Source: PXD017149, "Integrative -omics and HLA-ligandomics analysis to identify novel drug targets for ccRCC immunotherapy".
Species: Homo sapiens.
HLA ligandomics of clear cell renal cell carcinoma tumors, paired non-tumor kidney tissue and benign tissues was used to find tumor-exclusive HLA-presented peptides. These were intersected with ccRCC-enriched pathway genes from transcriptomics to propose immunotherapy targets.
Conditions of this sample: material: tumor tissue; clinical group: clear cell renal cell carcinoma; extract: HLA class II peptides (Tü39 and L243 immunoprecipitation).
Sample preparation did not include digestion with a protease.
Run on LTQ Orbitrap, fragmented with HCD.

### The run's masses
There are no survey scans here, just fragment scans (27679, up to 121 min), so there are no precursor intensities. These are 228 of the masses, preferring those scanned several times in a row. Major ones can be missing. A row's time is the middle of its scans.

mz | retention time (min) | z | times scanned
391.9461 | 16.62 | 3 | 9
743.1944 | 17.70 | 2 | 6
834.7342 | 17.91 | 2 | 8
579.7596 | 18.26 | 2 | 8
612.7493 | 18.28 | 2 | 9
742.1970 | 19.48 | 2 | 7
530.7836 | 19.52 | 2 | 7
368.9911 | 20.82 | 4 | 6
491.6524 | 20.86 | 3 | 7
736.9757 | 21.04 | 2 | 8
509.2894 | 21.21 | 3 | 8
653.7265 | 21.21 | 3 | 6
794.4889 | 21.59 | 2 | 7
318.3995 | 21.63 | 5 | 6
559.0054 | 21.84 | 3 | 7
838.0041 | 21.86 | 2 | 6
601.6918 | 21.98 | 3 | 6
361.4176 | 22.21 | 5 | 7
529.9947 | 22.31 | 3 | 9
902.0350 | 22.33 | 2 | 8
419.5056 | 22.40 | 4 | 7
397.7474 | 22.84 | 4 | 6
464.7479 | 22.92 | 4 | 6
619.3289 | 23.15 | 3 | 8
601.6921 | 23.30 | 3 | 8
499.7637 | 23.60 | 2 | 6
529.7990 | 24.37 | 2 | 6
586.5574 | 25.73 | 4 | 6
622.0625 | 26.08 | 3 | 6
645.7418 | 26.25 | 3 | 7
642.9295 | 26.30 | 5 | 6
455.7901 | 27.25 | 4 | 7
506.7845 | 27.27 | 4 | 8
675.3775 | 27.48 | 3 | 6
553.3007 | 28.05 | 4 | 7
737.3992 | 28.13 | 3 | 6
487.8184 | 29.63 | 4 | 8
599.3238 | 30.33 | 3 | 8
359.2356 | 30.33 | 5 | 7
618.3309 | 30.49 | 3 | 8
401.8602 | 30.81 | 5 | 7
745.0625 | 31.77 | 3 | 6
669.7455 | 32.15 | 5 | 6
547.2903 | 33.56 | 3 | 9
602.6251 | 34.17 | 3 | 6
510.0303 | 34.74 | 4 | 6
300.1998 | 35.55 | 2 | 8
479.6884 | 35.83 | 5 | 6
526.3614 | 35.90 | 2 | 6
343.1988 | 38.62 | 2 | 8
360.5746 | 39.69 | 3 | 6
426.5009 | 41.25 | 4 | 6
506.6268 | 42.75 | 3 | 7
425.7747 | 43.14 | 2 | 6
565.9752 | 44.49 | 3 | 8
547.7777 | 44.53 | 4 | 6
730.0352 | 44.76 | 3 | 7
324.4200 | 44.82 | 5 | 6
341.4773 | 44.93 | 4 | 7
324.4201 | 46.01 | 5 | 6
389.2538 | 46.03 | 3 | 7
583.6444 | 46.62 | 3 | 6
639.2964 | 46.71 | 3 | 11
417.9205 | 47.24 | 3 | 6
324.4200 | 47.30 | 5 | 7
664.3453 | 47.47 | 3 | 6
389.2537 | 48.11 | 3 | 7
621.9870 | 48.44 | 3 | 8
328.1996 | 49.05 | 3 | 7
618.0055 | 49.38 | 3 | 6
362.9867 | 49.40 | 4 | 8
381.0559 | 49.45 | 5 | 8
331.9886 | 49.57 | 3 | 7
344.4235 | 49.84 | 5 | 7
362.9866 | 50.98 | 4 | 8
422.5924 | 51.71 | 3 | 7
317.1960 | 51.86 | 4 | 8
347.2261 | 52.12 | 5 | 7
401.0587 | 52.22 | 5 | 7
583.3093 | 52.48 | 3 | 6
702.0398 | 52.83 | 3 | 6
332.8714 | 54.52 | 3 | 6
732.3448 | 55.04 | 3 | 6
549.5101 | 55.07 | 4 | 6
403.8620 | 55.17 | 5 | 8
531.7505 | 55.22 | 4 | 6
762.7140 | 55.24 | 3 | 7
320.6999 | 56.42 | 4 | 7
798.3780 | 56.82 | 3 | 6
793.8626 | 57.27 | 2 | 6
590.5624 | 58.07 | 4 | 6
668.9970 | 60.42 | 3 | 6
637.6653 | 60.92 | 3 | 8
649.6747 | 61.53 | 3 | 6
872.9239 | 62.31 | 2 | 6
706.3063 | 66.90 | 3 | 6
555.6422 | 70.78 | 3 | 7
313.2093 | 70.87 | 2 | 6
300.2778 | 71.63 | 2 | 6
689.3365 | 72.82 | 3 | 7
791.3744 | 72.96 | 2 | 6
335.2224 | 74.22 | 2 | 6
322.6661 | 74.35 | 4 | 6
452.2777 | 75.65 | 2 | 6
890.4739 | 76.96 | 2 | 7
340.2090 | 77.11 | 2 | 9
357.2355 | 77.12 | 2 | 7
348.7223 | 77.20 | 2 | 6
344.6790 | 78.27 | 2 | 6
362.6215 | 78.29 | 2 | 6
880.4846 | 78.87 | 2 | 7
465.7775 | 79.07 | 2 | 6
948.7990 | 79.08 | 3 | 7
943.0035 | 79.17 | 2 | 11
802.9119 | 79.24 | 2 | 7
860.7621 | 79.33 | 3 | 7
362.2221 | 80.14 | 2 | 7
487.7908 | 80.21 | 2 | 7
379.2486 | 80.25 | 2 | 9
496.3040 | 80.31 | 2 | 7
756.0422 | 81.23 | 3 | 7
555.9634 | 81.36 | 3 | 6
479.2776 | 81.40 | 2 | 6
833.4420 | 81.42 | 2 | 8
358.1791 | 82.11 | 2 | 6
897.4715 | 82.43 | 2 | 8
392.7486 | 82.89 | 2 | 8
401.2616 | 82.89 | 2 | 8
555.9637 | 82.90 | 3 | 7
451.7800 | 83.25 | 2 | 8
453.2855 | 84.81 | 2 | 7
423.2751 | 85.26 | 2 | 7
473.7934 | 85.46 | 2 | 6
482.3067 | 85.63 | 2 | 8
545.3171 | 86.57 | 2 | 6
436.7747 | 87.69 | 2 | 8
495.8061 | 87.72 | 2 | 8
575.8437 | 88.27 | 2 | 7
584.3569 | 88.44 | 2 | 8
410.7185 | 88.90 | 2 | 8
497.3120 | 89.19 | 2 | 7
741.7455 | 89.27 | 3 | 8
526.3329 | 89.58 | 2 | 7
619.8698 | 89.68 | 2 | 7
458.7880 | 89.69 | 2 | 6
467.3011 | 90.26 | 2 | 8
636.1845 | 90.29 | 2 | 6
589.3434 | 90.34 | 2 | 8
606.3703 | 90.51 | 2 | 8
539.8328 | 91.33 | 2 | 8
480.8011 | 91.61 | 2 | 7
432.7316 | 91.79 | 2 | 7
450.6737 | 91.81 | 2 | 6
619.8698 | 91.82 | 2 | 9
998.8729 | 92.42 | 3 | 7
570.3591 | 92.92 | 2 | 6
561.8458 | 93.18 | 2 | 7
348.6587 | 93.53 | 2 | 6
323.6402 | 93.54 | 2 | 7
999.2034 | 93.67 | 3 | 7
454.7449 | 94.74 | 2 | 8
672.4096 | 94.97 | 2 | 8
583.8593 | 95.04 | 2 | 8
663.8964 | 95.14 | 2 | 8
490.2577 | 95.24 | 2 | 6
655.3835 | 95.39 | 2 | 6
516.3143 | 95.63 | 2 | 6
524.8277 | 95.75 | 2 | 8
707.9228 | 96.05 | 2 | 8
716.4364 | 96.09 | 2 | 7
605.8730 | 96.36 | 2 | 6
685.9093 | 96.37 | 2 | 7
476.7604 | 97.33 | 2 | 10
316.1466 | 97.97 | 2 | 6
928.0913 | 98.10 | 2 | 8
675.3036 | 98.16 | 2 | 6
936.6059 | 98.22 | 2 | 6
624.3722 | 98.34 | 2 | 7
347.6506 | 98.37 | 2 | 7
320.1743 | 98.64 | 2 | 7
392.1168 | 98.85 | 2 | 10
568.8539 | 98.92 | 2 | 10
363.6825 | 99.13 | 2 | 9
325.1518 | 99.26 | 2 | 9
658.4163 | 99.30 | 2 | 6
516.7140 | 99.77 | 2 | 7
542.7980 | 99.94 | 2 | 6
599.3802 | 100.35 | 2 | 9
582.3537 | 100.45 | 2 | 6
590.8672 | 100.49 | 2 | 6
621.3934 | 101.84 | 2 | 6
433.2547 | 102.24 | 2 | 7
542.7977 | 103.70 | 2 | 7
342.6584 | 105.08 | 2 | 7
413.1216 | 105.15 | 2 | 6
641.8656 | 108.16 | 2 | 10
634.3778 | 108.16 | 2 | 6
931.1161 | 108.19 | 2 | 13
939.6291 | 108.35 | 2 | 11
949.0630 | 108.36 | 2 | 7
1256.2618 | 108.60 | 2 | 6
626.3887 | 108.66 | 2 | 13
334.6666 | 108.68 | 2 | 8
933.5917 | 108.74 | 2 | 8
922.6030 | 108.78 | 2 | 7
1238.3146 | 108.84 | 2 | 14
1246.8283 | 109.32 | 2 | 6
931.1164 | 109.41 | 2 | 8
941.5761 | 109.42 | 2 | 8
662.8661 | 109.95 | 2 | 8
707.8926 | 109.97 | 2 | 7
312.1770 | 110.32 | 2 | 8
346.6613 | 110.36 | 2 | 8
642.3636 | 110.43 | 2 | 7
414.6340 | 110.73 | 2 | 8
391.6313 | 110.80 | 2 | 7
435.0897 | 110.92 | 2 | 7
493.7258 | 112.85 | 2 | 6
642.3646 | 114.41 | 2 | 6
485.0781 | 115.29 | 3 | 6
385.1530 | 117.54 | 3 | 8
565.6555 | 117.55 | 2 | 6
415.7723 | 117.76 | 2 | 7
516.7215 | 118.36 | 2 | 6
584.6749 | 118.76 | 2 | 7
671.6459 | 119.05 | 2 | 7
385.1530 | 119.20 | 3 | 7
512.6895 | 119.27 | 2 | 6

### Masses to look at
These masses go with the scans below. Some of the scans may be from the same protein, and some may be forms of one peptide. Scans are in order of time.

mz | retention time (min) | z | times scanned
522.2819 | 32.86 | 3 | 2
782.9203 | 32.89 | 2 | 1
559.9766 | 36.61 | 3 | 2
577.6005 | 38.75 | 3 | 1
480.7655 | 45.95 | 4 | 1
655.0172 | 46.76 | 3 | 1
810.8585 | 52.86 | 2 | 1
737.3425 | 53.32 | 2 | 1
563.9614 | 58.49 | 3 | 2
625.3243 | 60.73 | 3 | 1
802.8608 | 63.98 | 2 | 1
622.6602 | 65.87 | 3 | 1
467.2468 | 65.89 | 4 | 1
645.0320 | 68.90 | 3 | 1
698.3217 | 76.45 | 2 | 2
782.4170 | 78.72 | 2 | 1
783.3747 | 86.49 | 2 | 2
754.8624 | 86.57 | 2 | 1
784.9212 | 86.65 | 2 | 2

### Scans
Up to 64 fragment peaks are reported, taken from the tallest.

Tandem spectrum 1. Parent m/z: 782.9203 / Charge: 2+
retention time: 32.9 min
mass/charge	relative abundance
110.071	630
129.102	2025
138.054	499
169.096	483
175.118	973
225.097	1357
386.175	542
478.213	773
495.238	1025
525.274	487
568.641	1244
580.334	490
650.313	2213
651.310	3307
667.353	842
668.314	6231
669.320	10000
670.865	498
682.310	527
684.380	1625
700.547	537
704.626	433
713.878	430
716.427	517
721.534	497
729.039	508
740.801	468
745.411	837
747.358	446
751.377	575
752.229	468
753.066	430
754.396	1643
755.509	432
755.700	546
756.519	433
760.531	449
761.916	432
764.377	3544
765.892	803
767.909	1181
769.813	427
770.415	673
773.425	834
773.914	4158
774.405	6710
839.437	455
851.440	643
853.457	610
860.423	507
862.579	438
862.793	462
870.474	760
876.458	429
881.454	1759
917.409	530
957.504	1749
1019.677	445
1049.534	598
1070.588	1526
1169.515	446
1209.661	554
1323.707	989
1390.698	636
Fragment assignments:
H immonium: 110.071
internal PA: 169.096
y1: 175.118
b2: 225.097
y3-NH3: 386.175
b4-NH3: 478.213
b4: 495.238
b10^2: 525.274
y6-NH3: 667.353
y12^2: 670.865
y6: 684.380
b7-H2O: 764.377
p-H2O^2: 773.914
p-NH3^2: 774.405
a8: 853.457
y8: 870.474
b8: 881.454
y9: 957.504
b10: 1049.534
y10: 1070.588
y11-NH3: 1209.661
y12-NH3: 1323.707
b13: 1390.698
Peptide call: SHNRISSVPAINNR (confident, 99%)

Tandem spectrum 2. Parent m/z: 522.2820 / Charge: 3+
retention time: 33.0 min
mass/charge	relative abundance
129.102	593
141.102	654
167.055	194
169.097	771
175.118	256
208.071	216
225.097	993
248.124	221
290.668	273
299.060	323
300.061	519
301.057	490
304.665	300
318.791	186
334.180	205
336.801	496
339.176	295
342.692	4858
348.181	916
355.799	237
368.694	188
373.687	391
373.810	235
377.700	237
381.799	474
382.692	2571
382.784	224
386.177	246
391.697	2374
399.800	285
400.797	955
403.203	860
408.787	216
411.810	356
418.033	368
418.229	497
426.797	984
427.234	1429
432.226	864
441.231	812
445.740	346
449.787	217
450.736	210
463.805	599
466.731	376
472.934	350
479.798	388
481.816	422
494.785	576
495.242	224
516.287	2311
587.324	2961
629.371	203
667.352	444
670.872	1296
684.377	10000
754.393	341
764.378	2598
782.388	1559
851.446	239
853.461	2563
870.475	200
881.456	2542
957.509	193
Same neutral mass as scan 1, at another charge and at about the same time. Recurring here: that scan's b2, b4, b8, y1, y6, y8, y9 and y12^2.
Fragment assignments:
internal PA-CO: 141.102
internal PA: 169.097
y1: 175.118
b2: 225.097
b4^2: 248.124
b5^2: 304.665
y6-NH3^2: 334.180
b6-H2O^2: 339.176
y6^2: 342.692
b6^2: 348.181
b7-H2O^2: 382.692
y3-NH3: 386.177
b7^2: 391.697
y3: 403.203
b8-H2O^2: 432.226
b8^2: 441.231
b4: 495.242
y4: 516.287
y5: 587.324
y6-NH3: 667.352
y12^2: 670.872
y6: 684.377
a7: 754.393
b7-H2O: 764.378
b7: 782.388
a8: 853.461
y8: 870.475
b8: 881.456
y9: 957.509
Peptide call: SHNRISSVPAINNR (confident, 99%)

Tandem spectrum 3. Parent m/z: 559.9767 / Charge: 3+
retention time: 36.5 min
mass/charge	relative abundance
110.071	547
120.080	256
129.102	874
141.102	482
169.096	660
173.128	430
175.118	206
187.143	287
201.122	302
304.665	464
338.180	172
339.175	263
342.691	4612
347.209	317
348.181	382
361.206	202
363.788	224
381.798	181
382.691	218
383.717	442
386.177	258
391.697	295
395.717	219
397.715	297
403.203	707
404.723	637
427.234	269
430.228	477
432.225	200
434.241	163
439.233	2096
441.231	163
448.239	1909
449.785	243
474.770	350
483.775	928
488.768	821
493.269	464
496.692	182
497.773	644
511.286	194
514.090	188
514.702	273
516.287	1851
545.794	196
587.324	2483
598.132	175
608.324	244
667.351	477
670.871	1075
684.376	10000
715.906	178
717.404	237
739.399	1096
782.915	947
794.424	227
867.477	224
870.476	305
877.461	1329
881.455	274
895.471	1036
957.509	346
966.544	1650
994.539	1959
Relative to scan 1, the neutral mass is about 113.08 Da heavier. Recurring here: that scan's y1, y6, y8, y9 and y12^2. Shifted by that mass: that scan's b2 to 338.180 (b3 here), b4 to 608.324 (b5 here), b8 to 994.539 (b9 here).
Fragment assignments:
H immonium: 110.071
internal PA-CO: 141.102
internal PA: 169.096
a2: 173.128
y1: 175.118
b2: 201.122
b5^2: 304.665
b3: 338.180
y6^2: 342.691
b6^2: 361.206
y3-NH3: 386.177
b7-H2O^2: 395.717
y3: 403.203
b7^2: 404.723
b8-H2O^2: 439.233
b8^2: 448.239
b9-H2O^2: 488.768
y13^3: 493.269
b9^2: 497.773
y4: 516.287
y5: 587.324
b5: 608.324
y6-NH3: 667.351
y12^2: 670.871
y6: 684.376
y13^2: 739.399
y14^2: 782.915
a8: 867.477
y8: 870.476
b8-H2O: 877.461
b8: 895.471
y9: 957.509
a9: 966.544
b9: 994.539
Peptide call: LSHNRISSVPAINNR (confident, 99%)

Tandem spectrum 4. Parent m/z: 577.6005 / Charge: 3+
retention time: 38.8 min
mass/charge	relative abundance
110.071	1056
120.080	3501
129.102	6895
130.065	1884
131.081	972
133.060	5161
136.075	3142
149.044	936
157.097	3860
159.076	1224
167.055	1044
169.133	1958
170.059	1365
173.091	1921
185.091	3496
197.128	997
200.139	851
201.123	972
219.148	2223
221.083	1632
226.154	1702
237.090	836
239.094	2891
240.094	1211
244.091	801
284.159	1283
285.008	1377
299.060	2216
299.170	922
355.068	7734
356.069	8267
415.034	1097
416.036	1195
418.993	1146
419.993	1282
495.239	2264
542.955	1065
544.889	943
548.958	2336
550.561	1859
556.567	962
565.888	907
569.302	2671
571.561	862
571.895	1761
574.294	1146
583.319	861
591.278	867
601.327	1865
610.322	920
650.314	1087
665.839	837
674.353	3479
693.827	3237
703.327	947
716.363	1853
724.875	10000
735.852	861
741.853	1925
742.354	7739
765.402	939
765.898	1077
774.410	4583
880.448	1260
Fragment assignments:
F immonium: 120.080
a2: 131.081
y1: 133.060
Y immonium: 136.075
b2: 159.076
y2-H2O: 244.091
b7-H2O: 583.319
b7: 601.327
Peptide call: GTGGKSIYGEKFEDEN (tentative, 60%); else none of these (tentative, 40%)

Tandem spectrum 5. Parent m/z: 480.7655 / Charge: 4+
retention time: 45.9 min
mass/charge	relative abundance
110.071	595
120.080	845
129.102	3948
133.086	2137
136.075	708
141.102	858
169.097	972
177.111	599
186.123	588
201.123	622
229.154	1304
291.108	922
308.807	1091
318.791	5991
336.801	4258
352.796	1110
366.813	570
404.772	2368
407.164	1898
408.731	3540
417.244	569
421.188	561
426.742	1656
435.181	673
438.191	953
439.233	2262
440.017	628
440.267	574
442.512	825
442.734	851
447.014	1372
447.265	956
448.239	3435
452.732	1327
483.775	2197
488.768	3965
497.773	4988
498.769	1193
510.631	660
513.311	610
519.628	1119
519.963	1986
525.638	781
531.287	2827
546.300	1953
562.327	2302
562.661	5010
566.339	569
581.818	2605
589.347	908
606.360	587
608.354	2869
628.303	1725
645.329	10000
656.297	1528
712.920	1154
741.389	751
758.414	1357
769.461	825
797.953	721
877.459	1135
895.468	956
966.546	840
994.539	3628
Relative to scan 3, this peptide measures about 242.12 Da heavier. The peaks in common include scan 3's b2, b8, b8^2, b9 and b9^2. Moved by the same mass: scan 3's y1 to 417.244 (y3 here), y3 to 645.329 (y5 here), y4 to 758.414 (y6 here).
Fragment assignments:
H immonium: 110.071
b2: 201.123
y3: 417.244
b8-H2O^2: 439.233
b8^2: 448.239
b9-H2O^2: 488.768
b9^2: 497.773
y4: 531.287
b10^2: 546.300
b11^2: 581.818
y5-NH3: 628.303
y5: 645.329
y6-NH3: 741.389
y6: 758.414
b8-H2O: 877.459
b8: 895.468
a9: 966.546
b9: 994.539
Peptide call: LSHNRISSVPAINNRLE (confident, 99%)

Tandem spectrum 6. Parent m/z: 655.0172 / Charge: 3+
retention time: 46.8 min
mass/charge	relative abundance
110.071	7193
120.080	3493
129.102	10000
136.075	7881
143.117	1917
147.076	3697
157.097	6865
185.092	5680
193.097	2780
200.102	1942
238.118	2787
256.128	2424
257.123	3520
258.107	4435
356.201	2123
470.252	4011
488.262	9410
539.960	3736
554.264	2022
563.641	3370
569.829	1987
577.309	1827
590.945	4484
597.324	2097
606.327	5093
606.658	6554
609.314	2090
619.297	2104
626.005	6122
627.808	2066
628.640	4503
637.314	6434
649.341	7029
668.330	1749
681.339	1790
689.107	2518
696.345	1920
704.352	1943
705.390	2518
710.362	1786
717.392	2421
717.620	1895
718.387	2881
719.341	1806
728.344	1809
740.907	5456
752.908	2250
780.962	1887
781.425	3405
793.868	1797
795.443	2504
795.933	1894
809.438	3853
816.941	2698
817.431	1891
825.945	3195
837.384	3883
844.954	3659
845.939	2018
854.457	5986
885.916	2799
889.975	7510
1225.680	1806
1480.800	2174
Fragment assignments:
H immonium: 110.071
y1: 147.076
a2: 157.097
b2: 185.092
b3-H2O: 238.118
b3: 256.128
y2-H2O: 257.123
y2-NH3: 258.107
y5: 554.264
b11^2: 569.829
y18^3: 626.005
p-NH3^3: 649.341
b14^2: 705.390
y13^2: 718.387
b15^2: 740.907
b16^2: 809.438
y15-H2O^2: 816.941
y15-NH3^2: 817.431
y15^2: 825.945
b17^2: 844.954
y16-NH3^2: 845.939
y16^2: 854.457
y17^2: 889.975
b15: 1480.800
Peptide call: SPAGSKLRLVEAAEAHAQQ (confident, 99%)

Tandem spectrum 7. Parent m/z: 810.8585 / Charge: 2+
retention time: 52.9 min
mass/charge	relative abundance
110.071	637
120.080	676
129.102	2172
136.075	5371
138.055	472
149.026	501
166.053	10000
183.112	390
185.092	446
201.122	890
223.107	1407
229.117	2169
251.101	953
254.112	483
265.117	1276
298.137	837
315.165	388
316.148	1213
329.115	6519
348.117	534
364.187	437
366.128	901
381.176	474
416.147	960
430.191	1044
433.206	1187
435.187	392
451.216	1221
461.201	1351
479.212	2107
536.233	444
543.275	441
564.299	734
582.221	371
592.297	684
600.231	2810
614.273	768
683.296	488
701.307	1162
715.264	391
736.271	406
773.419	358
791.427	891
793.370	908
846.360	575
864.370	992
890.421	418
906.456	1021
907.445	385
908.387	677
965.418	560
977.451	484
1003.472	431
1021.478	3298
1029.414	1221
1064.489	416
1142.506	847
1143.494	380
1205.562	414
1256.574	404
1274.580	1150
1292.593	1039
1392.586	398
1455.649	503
Fragment assignments:
Y immonium: 136.075
y1: 166.053
internal PS: 185.092
a2: 201.122
internal SY-CO: 223.107
b2: 229.117
internal SY: 251.101
y2-CH4SO: 265.117
b3-H2O: 298.137
internal KAD: 315.165
b3: 316.148
y2: 329.115
internal DSY-H2O: 348.117
internal SYI: 364.187
internal DSY: 366.128
y3: 416.147
internal KADD: 430.191
internal PSSY: 435.187
a4: 451.216
b4-H2O: 461.201
b4: 479.212
y5-CH4SO: 536.233
a5: 564.299
y5-H2O: 582.221
b5: 592.297
y5: 600.231
y6: 715.264
b7-H2O: 773.419
b7: 791.427
b8: 906.456
y9-CH4SO: 965.418
b9-H2O: 1003.472
b9: 1021.478
y9: 1029.414
y10: 1142.506
b11: 1205.562
b12-H2O: 1274.580
b12: 1292.593
y12: 1392.586
b13: 1455.649
Peptide call: IDSYIKADDPSSYM(ox) (confident, 99%)

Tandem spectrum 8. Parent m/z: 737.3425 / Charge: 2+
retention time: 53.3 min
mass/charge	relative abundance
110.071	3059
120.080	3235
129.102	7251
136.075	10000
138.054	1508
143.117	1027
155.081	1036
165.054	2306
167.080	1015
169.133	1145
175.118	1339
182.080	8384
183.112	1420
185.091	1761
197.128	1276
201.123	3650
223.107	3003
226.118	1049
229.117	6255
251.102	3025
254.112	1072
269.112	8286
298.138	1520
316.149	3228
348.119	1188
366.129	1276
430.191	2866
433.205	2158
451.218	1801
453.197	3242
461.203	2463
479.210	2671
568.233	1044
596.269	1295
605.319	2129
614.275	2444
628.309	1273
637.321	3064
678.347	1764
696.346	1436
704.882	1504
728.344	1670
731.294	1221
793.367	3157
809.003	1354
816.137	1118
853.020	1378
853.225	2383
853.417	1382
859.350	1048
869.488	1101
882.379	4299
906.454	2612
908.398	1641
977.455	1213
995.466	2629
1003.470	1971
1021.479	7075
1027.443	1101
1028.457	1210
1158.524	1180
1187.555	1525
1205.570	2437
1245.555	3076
Against scan 7, the neutral mass is about 147.03 Da lighter. The peaks in common include scan 7's b2, b3, b4, b8, b9 and b11. Shifted by that mass: that scan's y2 to 182.080 (y1 here), y3 to 269.112 (y2 here), y5 to 453.197 (y4 here), y9 to 882.379 (y8 here), y10 to 995.466 (y9 here).
Fragment assignments:
Y immonium: 136.075
internal PS-H2O: 167.080
y1: 182.080
internal PS: 185.091
a2: 201.123
b2: 229.117
y2-H2O: 251.102
y2: 269.112
b3-H2O: 298.138
b3: 316.149
internal DSY-H2O: 348.119
internal DSY: 366.129
internal KADD: 430.191
a4: 451.218
y4: 453.197
b4-H2O: 461.203
b4: 479.210
y11-H2O^2: 614.275
y8: 882.379
b8: 906.454
y9-H2O: 977.455
y9: 995.466
b9-H2O: 1003.470
b9: 1021.479
y10: 1158.524
b11-H2O: 1187.555
b11: 1205.570
y11: 1245.555
Peptide call: IDSYIKADDPSSY (confident, 99%)

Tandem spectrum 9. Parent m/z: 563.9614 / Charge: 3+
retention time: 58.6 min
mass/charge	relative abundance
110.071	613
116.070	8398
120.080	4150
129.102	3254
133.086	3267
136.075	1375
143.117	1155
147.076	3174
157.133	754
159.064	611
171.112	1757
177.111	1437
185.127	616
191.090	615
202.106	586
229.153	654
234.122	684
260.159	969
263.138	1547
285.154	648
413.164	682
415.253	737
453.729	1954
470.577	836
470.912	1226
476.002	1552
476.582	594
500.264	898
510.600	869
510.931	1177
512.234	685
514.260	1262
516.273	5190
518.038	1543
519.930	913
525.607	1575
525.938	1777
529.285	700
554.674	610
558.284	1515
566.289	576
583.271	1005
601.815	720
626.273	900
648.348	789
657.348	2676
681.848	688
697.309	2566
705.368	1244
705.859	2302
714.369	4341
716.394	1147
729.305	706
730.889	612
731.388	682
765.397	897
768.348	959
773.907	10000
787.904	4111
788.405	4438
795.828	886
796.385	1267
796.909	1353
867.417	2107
Fragment assignments:
y1: 116.070
F immonium: 120.080
y2: 263.138
b8^2: 500.264
b4: 514.260
p-NH3^3: 558.284
b10-H2O^2: 648.348
b10^2: 657.348
b11-H2O^2: 705.368
b11-NH3^2: 705.859
b6: 714.369
b12^2: 787.904
b12^2 M+1: 788.405
Peptide call: DRELISERWKNFP (confident, 99%)

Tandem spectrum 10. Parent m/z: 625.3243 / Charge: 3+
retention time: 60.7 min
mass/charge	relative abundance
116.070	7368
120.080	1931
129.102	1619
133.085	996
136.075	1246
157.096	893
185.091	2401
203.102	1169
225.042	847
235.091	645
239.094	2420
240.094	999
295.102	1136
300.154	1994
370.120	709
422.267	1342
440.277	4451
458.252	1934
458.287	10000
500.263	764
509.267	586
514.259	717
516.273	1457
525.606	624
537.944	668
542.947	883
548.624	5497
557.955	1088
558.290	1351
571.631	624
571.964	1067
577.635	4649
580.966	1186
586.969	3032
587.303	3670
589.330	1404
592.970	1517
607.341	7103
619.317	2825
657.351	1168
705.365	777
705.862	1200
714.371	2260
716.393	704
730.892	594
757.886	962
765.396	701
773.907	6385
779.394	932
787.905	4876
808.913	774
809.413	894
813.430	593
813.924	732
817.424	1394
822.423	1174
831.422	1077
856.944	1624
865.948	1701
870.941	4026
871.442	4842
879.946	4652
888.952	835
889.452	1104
Compared with scan 9, this peptide measures about 184.09 Da heavier. Recurring here: scan 9's b4, b6, b8^2, b10^2, b12^2 and y1.
Fragment assignments:
y1: 116.070
F immonium: 120.080
y2-H2O: 185.091
y2: 203.102
y3: 300.154
b8^2: 500.263
b4: 514.259
y8^2: 516.273
p-H2O^3: 619.317
b10^2: 657.351
b11-H2O^2: 705.365
b11-NH3^2: 705.862
b6: 714.371
b12-NH3^2: 779.394
b12^2: 787.905
b14-H2O^2: 870.941
b14-H2O^2 M+1: 871.442
b14^2: 879.946
Peptide call: DRELISERWKNFPSP (confident, 99%)

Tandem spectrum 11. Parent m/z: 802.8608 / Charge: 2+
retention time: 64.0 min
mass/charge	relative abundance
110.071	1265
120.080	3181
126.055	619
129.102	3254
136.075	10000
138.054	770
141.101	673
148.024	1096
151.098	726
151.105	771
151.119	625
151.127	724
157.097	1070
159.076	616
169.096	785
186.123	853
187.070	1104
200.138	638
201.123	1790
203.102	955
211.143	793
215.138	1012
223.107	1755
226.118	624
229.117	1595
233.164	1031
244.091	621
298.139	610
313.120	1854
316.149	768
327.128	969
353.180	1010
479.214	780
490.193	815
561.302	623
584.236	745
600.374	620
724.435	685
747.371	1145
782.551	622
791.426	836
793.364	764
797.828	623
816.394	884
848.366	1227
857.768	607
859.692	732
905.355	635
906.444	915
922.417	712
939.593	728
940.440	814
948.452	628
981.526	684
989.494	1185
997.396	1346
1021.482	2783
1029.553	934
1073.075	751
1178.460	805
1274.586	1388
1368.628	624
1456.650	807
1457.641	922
Compared with scan 7, the neutral mass is about 16.00 Da lighter. The peaks in common include scan 7's b2, b3, b4, b7, b8 and b9. Shifted by that mass: scan 7's y2 to 313.120, y5 to 584.236.
Fragment assignments:
Y immonium: 136.075
a2: 201.123
b2: 229.117
b3-H2O: 298.139
y2: 313.120
b3: 316.149
b4: 479.214
y5: 584.236
b7: 791.426
b8: 906.444
b9: 1021.482
b12-H2O: 1274.586
Peptide call: IDSYIKADDPSSYM (confident, 99%)

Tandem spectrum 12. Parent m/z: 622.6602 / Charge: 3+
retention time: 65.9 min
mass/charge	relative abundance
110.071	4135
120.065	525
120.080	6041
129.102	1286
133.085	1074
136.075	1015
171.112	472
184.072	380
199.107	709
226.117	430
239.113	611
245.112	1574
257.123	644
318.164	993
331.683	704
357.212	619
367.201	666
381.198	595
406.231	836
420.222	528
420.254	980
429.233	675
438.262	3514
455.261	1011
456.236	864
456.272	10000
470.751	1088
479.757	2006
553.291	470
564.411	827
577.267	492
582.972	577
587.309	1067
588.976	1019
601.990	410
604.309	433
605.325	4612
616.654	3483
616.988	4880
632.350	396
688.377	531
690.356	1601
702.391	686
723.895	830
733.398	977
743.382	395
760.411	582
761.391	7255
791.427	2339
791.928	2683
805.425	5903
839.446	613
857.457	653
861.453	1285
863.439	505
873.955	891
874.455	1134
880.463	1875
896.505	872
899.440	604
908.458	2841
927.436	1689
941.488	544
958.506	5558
Fragment assignments:
H immonium: 110.071
y1: 120.065
F immonium: 120.080
Y immonium: 136.075
internal PT-CO: 171.112
internal PT: 199.107
y2-H2O: 239.113
y2: 257.123
b7^2: 381.198
y8-H2O^2: 470.751
y8^2: 479.757
y9^2: 553.291
b5: 577.267
p-H2O^3: 616.654
p-NH3^3: 616.988
b12^2: 688.377
b6: 690.356
internal PTLRAY: 702.391
b13^2: 723.895
a7: 733.398
b7-H2O: 743.382
y6: 760.411
b7: 761.391
b14^2: 805.425
y7: 861.453
b15^2: 873.955
b15^2 M+1: 874.455
a8: 880.463
b8: 908.458
y8-NH3: 941.488
y8: 958.506
Peptide call: EGRSFLAFPTLRAYHT (confident, 99%)

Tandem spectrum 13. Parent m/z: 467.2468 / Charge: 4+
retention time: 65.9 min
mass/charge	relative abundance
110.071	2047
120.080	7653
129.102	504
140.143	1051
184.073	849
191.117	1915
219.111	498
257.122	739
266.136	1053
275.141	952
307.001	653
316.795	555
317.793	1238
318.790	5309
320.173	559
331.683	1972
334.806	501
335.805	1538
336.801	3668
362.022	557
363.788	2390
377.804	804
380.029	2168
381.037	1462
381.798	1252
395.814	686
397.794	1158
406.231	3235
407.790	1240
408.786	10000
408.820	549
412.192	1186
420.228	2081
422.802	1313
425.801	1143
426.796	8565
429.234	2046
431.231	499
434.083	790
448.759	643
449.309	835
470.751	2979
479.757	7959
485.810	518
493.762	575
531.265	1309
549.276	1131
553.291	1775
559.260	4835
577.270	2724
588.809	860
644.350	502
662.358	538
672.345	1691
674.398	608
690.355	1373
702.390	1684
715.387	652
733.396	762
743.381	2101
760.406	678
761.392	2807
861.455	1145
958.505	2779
The same neutral mass as scan 12, in a different charge state and at about the same time. Shared peaks include scan 12's b6, b7, y2, y6, y7, y8, y8^2 and y9^2.
Fragment assignments:
H immonium: 110.071
F immonium: 120.080
y2: 257.122
y8^3: 320.173
b4-H2O: 412.192
y7^2: 431.231
y8-H2O^2: 470.751
y8^2: 479.757
a5: 549.276
y9^2: 553.291
b5-H2O: 559.260
b5: 577.270
y10^2: 588.809
a6: 662.358
b6-H2O: 672.345
b6: 690.355
internal PTLRAY: 702.390
b13-NH3^2: 715.387
a7: 733.396
b7-H2O: 743.381
y6: 760.406
b7: 761.392
y7: 861.455
y8: 958.505
Peptide call: EGRSFLAFPTLRAYHT (fairly confident, 90%)

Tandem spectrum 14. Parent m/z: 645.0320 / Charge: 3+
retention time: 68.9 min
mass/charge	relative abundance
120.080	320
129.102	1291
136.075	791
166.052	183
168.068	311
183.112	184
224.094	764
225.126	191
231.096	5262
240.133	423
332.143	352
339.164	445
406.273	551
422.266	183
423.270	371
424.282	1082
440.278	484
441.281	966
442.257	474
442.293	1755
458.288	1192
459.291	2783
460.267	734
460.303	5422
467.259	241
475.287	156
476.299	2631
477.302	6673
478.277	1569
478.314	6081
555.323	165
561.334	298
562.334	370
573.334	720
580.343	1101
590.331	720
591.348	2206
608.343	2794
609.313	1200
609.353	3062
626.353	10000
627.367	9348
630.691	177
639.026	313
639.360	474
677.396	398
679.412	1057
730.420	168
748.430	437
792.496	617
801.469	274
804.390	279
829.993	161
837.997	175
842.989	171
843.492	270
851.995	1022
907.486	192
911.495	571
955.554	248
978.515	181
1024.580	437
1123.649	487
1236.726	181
Fragment assignments:
Y immonium: 136.075
a2: 183.112
b4-H2O^2: 225.126
y2: 231.096
y3: 332.143
b3: 339.164
b4: 467.259
b8^2: 478.277
b5-H2O: 562.334
b5: 580.343
p-H2O^3: 639.026
p-NH3^3: 639.360
b6: 679.412
b7: 792.496
b14^2: 801.469
b15-H2O^2: 842.989
b15-NH3^2: 843.492
b15^2: 851.995
y8: 907.486
b8: 955.554
y9: 978.515
Peptide call: (pyro)-QVQKIVLYAKKVGYTPD (confident, 99%)

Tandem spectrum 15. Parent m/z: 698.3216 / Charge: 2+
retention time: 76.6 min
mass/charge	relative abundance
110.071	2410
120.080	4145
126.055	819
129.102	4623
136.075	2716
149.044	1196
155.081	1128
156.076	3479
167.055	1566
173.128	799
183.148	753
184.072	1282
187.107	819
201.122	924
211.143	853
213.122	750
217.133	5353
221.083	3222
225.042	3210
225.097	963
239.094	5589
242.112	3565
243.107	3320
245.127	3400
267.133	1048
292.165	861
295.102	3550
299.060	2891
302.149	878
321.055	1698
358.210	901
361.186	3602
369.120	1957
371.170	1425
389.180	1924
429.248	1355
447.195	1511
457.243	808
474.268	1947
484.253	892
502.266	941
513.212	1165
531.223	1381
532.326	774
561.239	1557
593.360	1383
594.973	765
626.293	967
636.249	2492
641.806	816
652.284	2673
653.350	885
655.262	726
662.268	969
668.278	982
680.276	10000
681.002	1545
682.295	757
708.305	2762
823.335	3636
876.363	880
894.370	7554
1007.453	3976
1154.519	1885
Fragment assignments:
H immonium: 110.071
F immonium: 120.080
y1: 156.076
y2-H2O: 225.097
b3: 242.112
y2: 243.107
internal GPF: 302.149
internal PFL: 358.210
a4: 361.186
b4-H2O: 371.170
b4: 389.180
internal PFLA: 429.248
y4: 447.195
a5: 474.268
b5-H2O: 484.253
b5: 502.266
y5: 561.239
y11^2: 626.293
y6: 708.305
y7: 823.335
y8-H2O: 876.363
y8: 894.370
y9: 1007.453
y10: 1154.519
Peptide call: SGPFLADFNGFSH (confident, 99%)

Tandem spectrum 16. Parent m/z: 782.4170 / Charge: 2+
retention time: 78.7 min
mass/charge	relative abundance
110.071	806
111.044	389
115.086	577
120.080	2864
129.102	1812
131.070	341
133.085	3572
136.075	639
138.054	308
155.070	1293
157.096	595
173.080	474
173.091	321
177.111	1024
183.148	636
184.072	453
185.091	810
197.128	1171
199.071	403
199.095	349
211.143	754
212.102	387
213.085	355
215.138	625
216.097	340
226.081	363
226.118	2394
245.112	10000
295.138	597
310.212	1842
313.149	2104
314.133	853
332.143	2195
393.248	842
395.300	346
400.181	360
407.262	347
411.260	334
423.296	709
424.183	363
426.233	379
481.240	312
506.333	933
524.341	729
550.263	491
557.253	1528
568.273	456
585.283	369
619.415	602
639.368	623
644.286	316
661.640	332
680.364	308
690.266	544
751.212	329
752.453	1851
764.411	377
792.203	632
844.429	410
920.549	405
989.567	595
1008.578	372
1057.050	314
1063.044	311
Fragment assignments:
internal SP-CO: 157.096
a2: 183.148
internal SP: 185.091
internal PV: 197.128
b2: 211.143
internal DP: 213.085
internal IT: 215.138
internal QS: 216.097
internal PQ: 226.118
y2: 245.112
internal SPQ-H2O: 295.138
b3: 310.212
internal SPQ: 313.149
y3-H2O: 314.133
y3: 332.143
a4: 395.300
internal SPQS: 400.181
internal PVIT: 411.260
b4: 423.296
internal PASPQ: 481.240
b5-H2O: 506.333
b5: 524.341
y5: 557.253
internal PASPQS: 568.273
b6-H2O: 619.415
internal PVITID: 639.368
y6: 644.286
b7: 752.453
b9: 920.549
b10-H2O: 989.567
Peptide call: LPVITIDPASPQSPE (confident, 99%)

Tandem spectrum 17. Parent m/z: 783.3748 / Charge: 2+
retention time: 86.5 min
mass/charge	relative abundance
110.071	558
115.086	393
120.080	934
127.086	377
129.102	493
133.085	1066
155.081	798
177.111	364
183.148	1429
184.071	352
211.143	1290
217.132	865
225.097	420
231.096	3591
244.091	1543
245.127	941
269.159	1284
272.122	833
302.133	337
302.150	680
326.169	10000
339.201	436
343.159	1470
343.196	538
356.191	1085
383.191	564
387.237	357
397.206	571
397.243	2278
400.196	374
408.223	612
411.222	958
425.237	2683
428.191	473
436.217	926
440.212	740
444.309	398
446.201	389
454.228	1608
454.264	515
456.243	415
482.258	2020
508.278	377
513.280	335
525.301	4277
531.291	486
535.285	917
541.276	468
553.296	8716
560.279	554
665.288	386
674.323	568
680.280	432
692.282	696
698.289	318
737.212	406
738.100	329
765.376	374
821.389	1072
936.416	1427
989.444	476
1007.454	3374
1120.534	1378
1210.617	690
Fragment assignments:
H immonium: 110.071
F immonium: 120.080
b3-H2O: 184.071
y2: 269.159
y3: 356.191
b5-H2O: 428.191
b5: 446.201
b6-H2O: 541.276
y5: 560.279
y6: 674.323
y7: 821.389
y8: 936.416
y9: 1007.454
y10: 1120.534
Peptide call: GSGPFLADFNGFSHL (confident, 99%)

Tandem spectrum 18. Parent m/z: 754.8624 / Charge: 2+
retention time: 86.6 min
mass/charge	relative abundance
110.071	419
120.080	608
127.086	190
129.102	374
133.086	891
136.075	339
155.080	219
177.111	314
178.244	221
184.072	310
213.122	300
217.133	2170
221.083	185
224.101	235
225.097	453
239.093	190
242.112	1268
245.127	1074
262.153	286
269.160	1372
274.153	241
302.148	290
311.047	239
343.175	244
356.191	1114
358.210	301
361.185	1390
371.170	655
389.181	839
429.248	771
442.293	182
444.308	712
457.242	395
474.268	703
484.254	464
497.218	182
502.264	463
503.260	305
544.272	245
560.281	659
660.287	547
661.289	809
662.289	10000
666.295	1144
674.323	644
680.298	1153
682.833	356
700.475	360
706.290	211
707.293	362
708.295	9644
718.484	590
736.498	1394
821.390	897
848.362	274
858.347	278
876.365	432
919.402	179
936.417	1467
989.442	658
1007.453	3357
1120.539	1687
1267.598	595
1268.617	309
Against scan 17, this peptide measures about 57.02 Da lighter. Shared peaks include that scan's y2, y3, y5, y6, y7, y8, y9 and y10. Moved by the same mass: that scan's b5 to 389.181 (b4 here).
Fragment assignments:
H immonium: 110.071
F immonium: 120.080
b3-H2O: 224.101
b3: 242.112
y2: 269.160
internal GPF: 302.148
y3: 356.191
internal PFL: 358.210
a4: 361.185
b4-H2O: 371.170
b4: 389.181
internal PFLA: 429.248
a5: 474.268
b5-H2O: 484.254
b5: 502.264
y4: 503.260
internal PFLAD: 544.272
y5: 560.281
y6: 674.323
y12^2: 682.833
y7: 821.390
y8: 936.417
b10-NH3: 989.442
y9: 1007.453
y10: 1120.539
y11: 1267.598
Peptide call: SGPFLADFNGFSHL (confident, 99%)

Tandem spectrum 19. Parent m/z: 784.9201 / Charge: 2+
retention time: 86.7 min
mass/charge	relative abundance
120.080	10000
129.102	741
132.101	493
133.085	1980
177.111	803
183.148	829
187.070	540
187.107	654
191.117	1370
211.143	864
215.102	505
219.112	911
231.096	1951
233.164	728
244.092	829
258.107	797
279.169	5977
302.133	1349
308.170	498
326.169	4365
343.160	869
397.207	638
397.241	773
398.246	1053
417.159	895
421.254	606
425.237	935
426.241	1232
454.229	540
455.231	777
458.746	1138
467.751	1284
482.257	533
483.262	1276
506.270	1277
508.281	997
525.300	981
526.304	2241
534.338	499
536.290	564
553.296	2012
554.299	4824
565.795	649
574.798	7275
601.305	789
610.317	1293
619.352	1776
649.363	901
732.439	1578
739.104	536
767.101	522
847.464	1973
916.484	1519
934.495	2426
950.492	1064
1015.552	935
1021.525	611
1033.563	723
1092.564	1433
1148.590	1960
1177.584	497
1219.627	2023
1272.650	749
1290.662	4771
Fragment assignments:
F immonium: 120.080
y1: 132.101
internal DA: 187.070
internal SV: 187.107
internal AF-CO: 191.117
internal VD: 215.102
internal AF: 219.112
internal DAA: 258.107
y2: 279.169
internal DSV: 302.133
a3: 308.170
internal DSVD: 417.159
internal HGII: 421.254
b9-H2O^2: 458.746
b9^2: 467.751
b5: 506.270
b10-H2O^2: 508.281
b11-H2O^2: 565.795
b11^2: 574.798
b12-H2O^2: 601.305
b12^2: 610.317
b6: 619.352
b7: 732.439
b8: 847.464
b9-H2O: 916.484
b9: 934.495
b10-H2O: 1015.552
b10: 1033.563
b11: 1148.590
b12: 1219.627
b13-H2O: 1272.650
b13: 1290.662
Peptide call: TPHGIILDSVDAAFI (confident, 99%)

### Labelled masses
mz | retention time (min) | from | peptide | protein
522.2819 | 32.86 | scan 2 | SHNRISSVPAINNR | PRELP
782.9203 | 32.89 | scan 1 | SHNRISSVPAINNR | PRELP
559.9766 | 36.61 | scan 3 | LSHNRISSVPAINNR | PRELP
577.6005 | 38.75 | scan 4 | GTGGKSIYGEKFEDEN (uncertain) | PPIA, if the peptide is right
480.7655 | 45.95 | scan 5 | LSHNRISSVPAINNRLE | PRELP
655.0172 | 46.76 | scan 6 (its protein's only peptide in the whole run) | SPAGSKLRLVEAAEAHAQQ | LAMA5 (rests on one peptide)
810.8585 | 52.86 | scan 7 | IDSYIKADDPSSYM(ox) | CLTC
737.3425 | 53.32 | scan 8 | IDSYIKADDPSSY | CLTC
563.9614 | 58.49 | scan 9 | DRELISERWKNFP | HPX
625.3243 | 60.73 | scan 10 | DRELISERWKNFPSP | HPX
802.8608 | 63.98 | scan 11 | IDSYIKADDPSSYM | CLTC
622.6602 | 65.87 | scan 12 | EGRSFLAFPTLRAYHT | AGRN
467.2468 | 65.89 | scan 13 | EGRSFLAFPTLRAYHT | AGRN
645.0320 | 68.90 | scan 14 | (pyro)-QVQKIVLYAKKVGYTPD | CLTC
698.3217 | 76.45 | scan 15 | SGPFLADFNGFSH | AGRN
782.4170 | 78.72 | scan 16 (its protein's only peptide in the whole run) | LPVITIDPASPQSPE | SLC9A1 (rests on one peptide)
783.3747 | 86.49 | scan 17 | GSGPFLADFNGFSHL | AGRN
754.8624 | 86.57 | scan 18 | SGPFLADFNGFSHL | AGRN
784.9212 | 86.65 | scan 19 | TPHGIILDSVDAAFI | HPX

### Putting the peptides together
- Scans 1, 2, 3 and 5: 3 peptides of Prolargin (PRELP, P51888). These scans cover residues 298-314 of its 382 residues.
- Scans 7, 8, 11 and 14: 3 peptides of Clathrin heavy chain 1 (CLTC, Q00610). These scans cover residues 497-513 and 1125-1138 of its 1675 residues.
- Scans 9, 10 and 19: 3 peptides of Hemopexin (HPX, P02790). These scans cover residues 82-96 and 351-365 of its 462 residues.
- Scans 12, 13, 15, 17 and 18: 4 peptides of Agrin (AGRN, O00468). These scans cover residues 1378-1393 and 1632-1646 of its 2068 residues.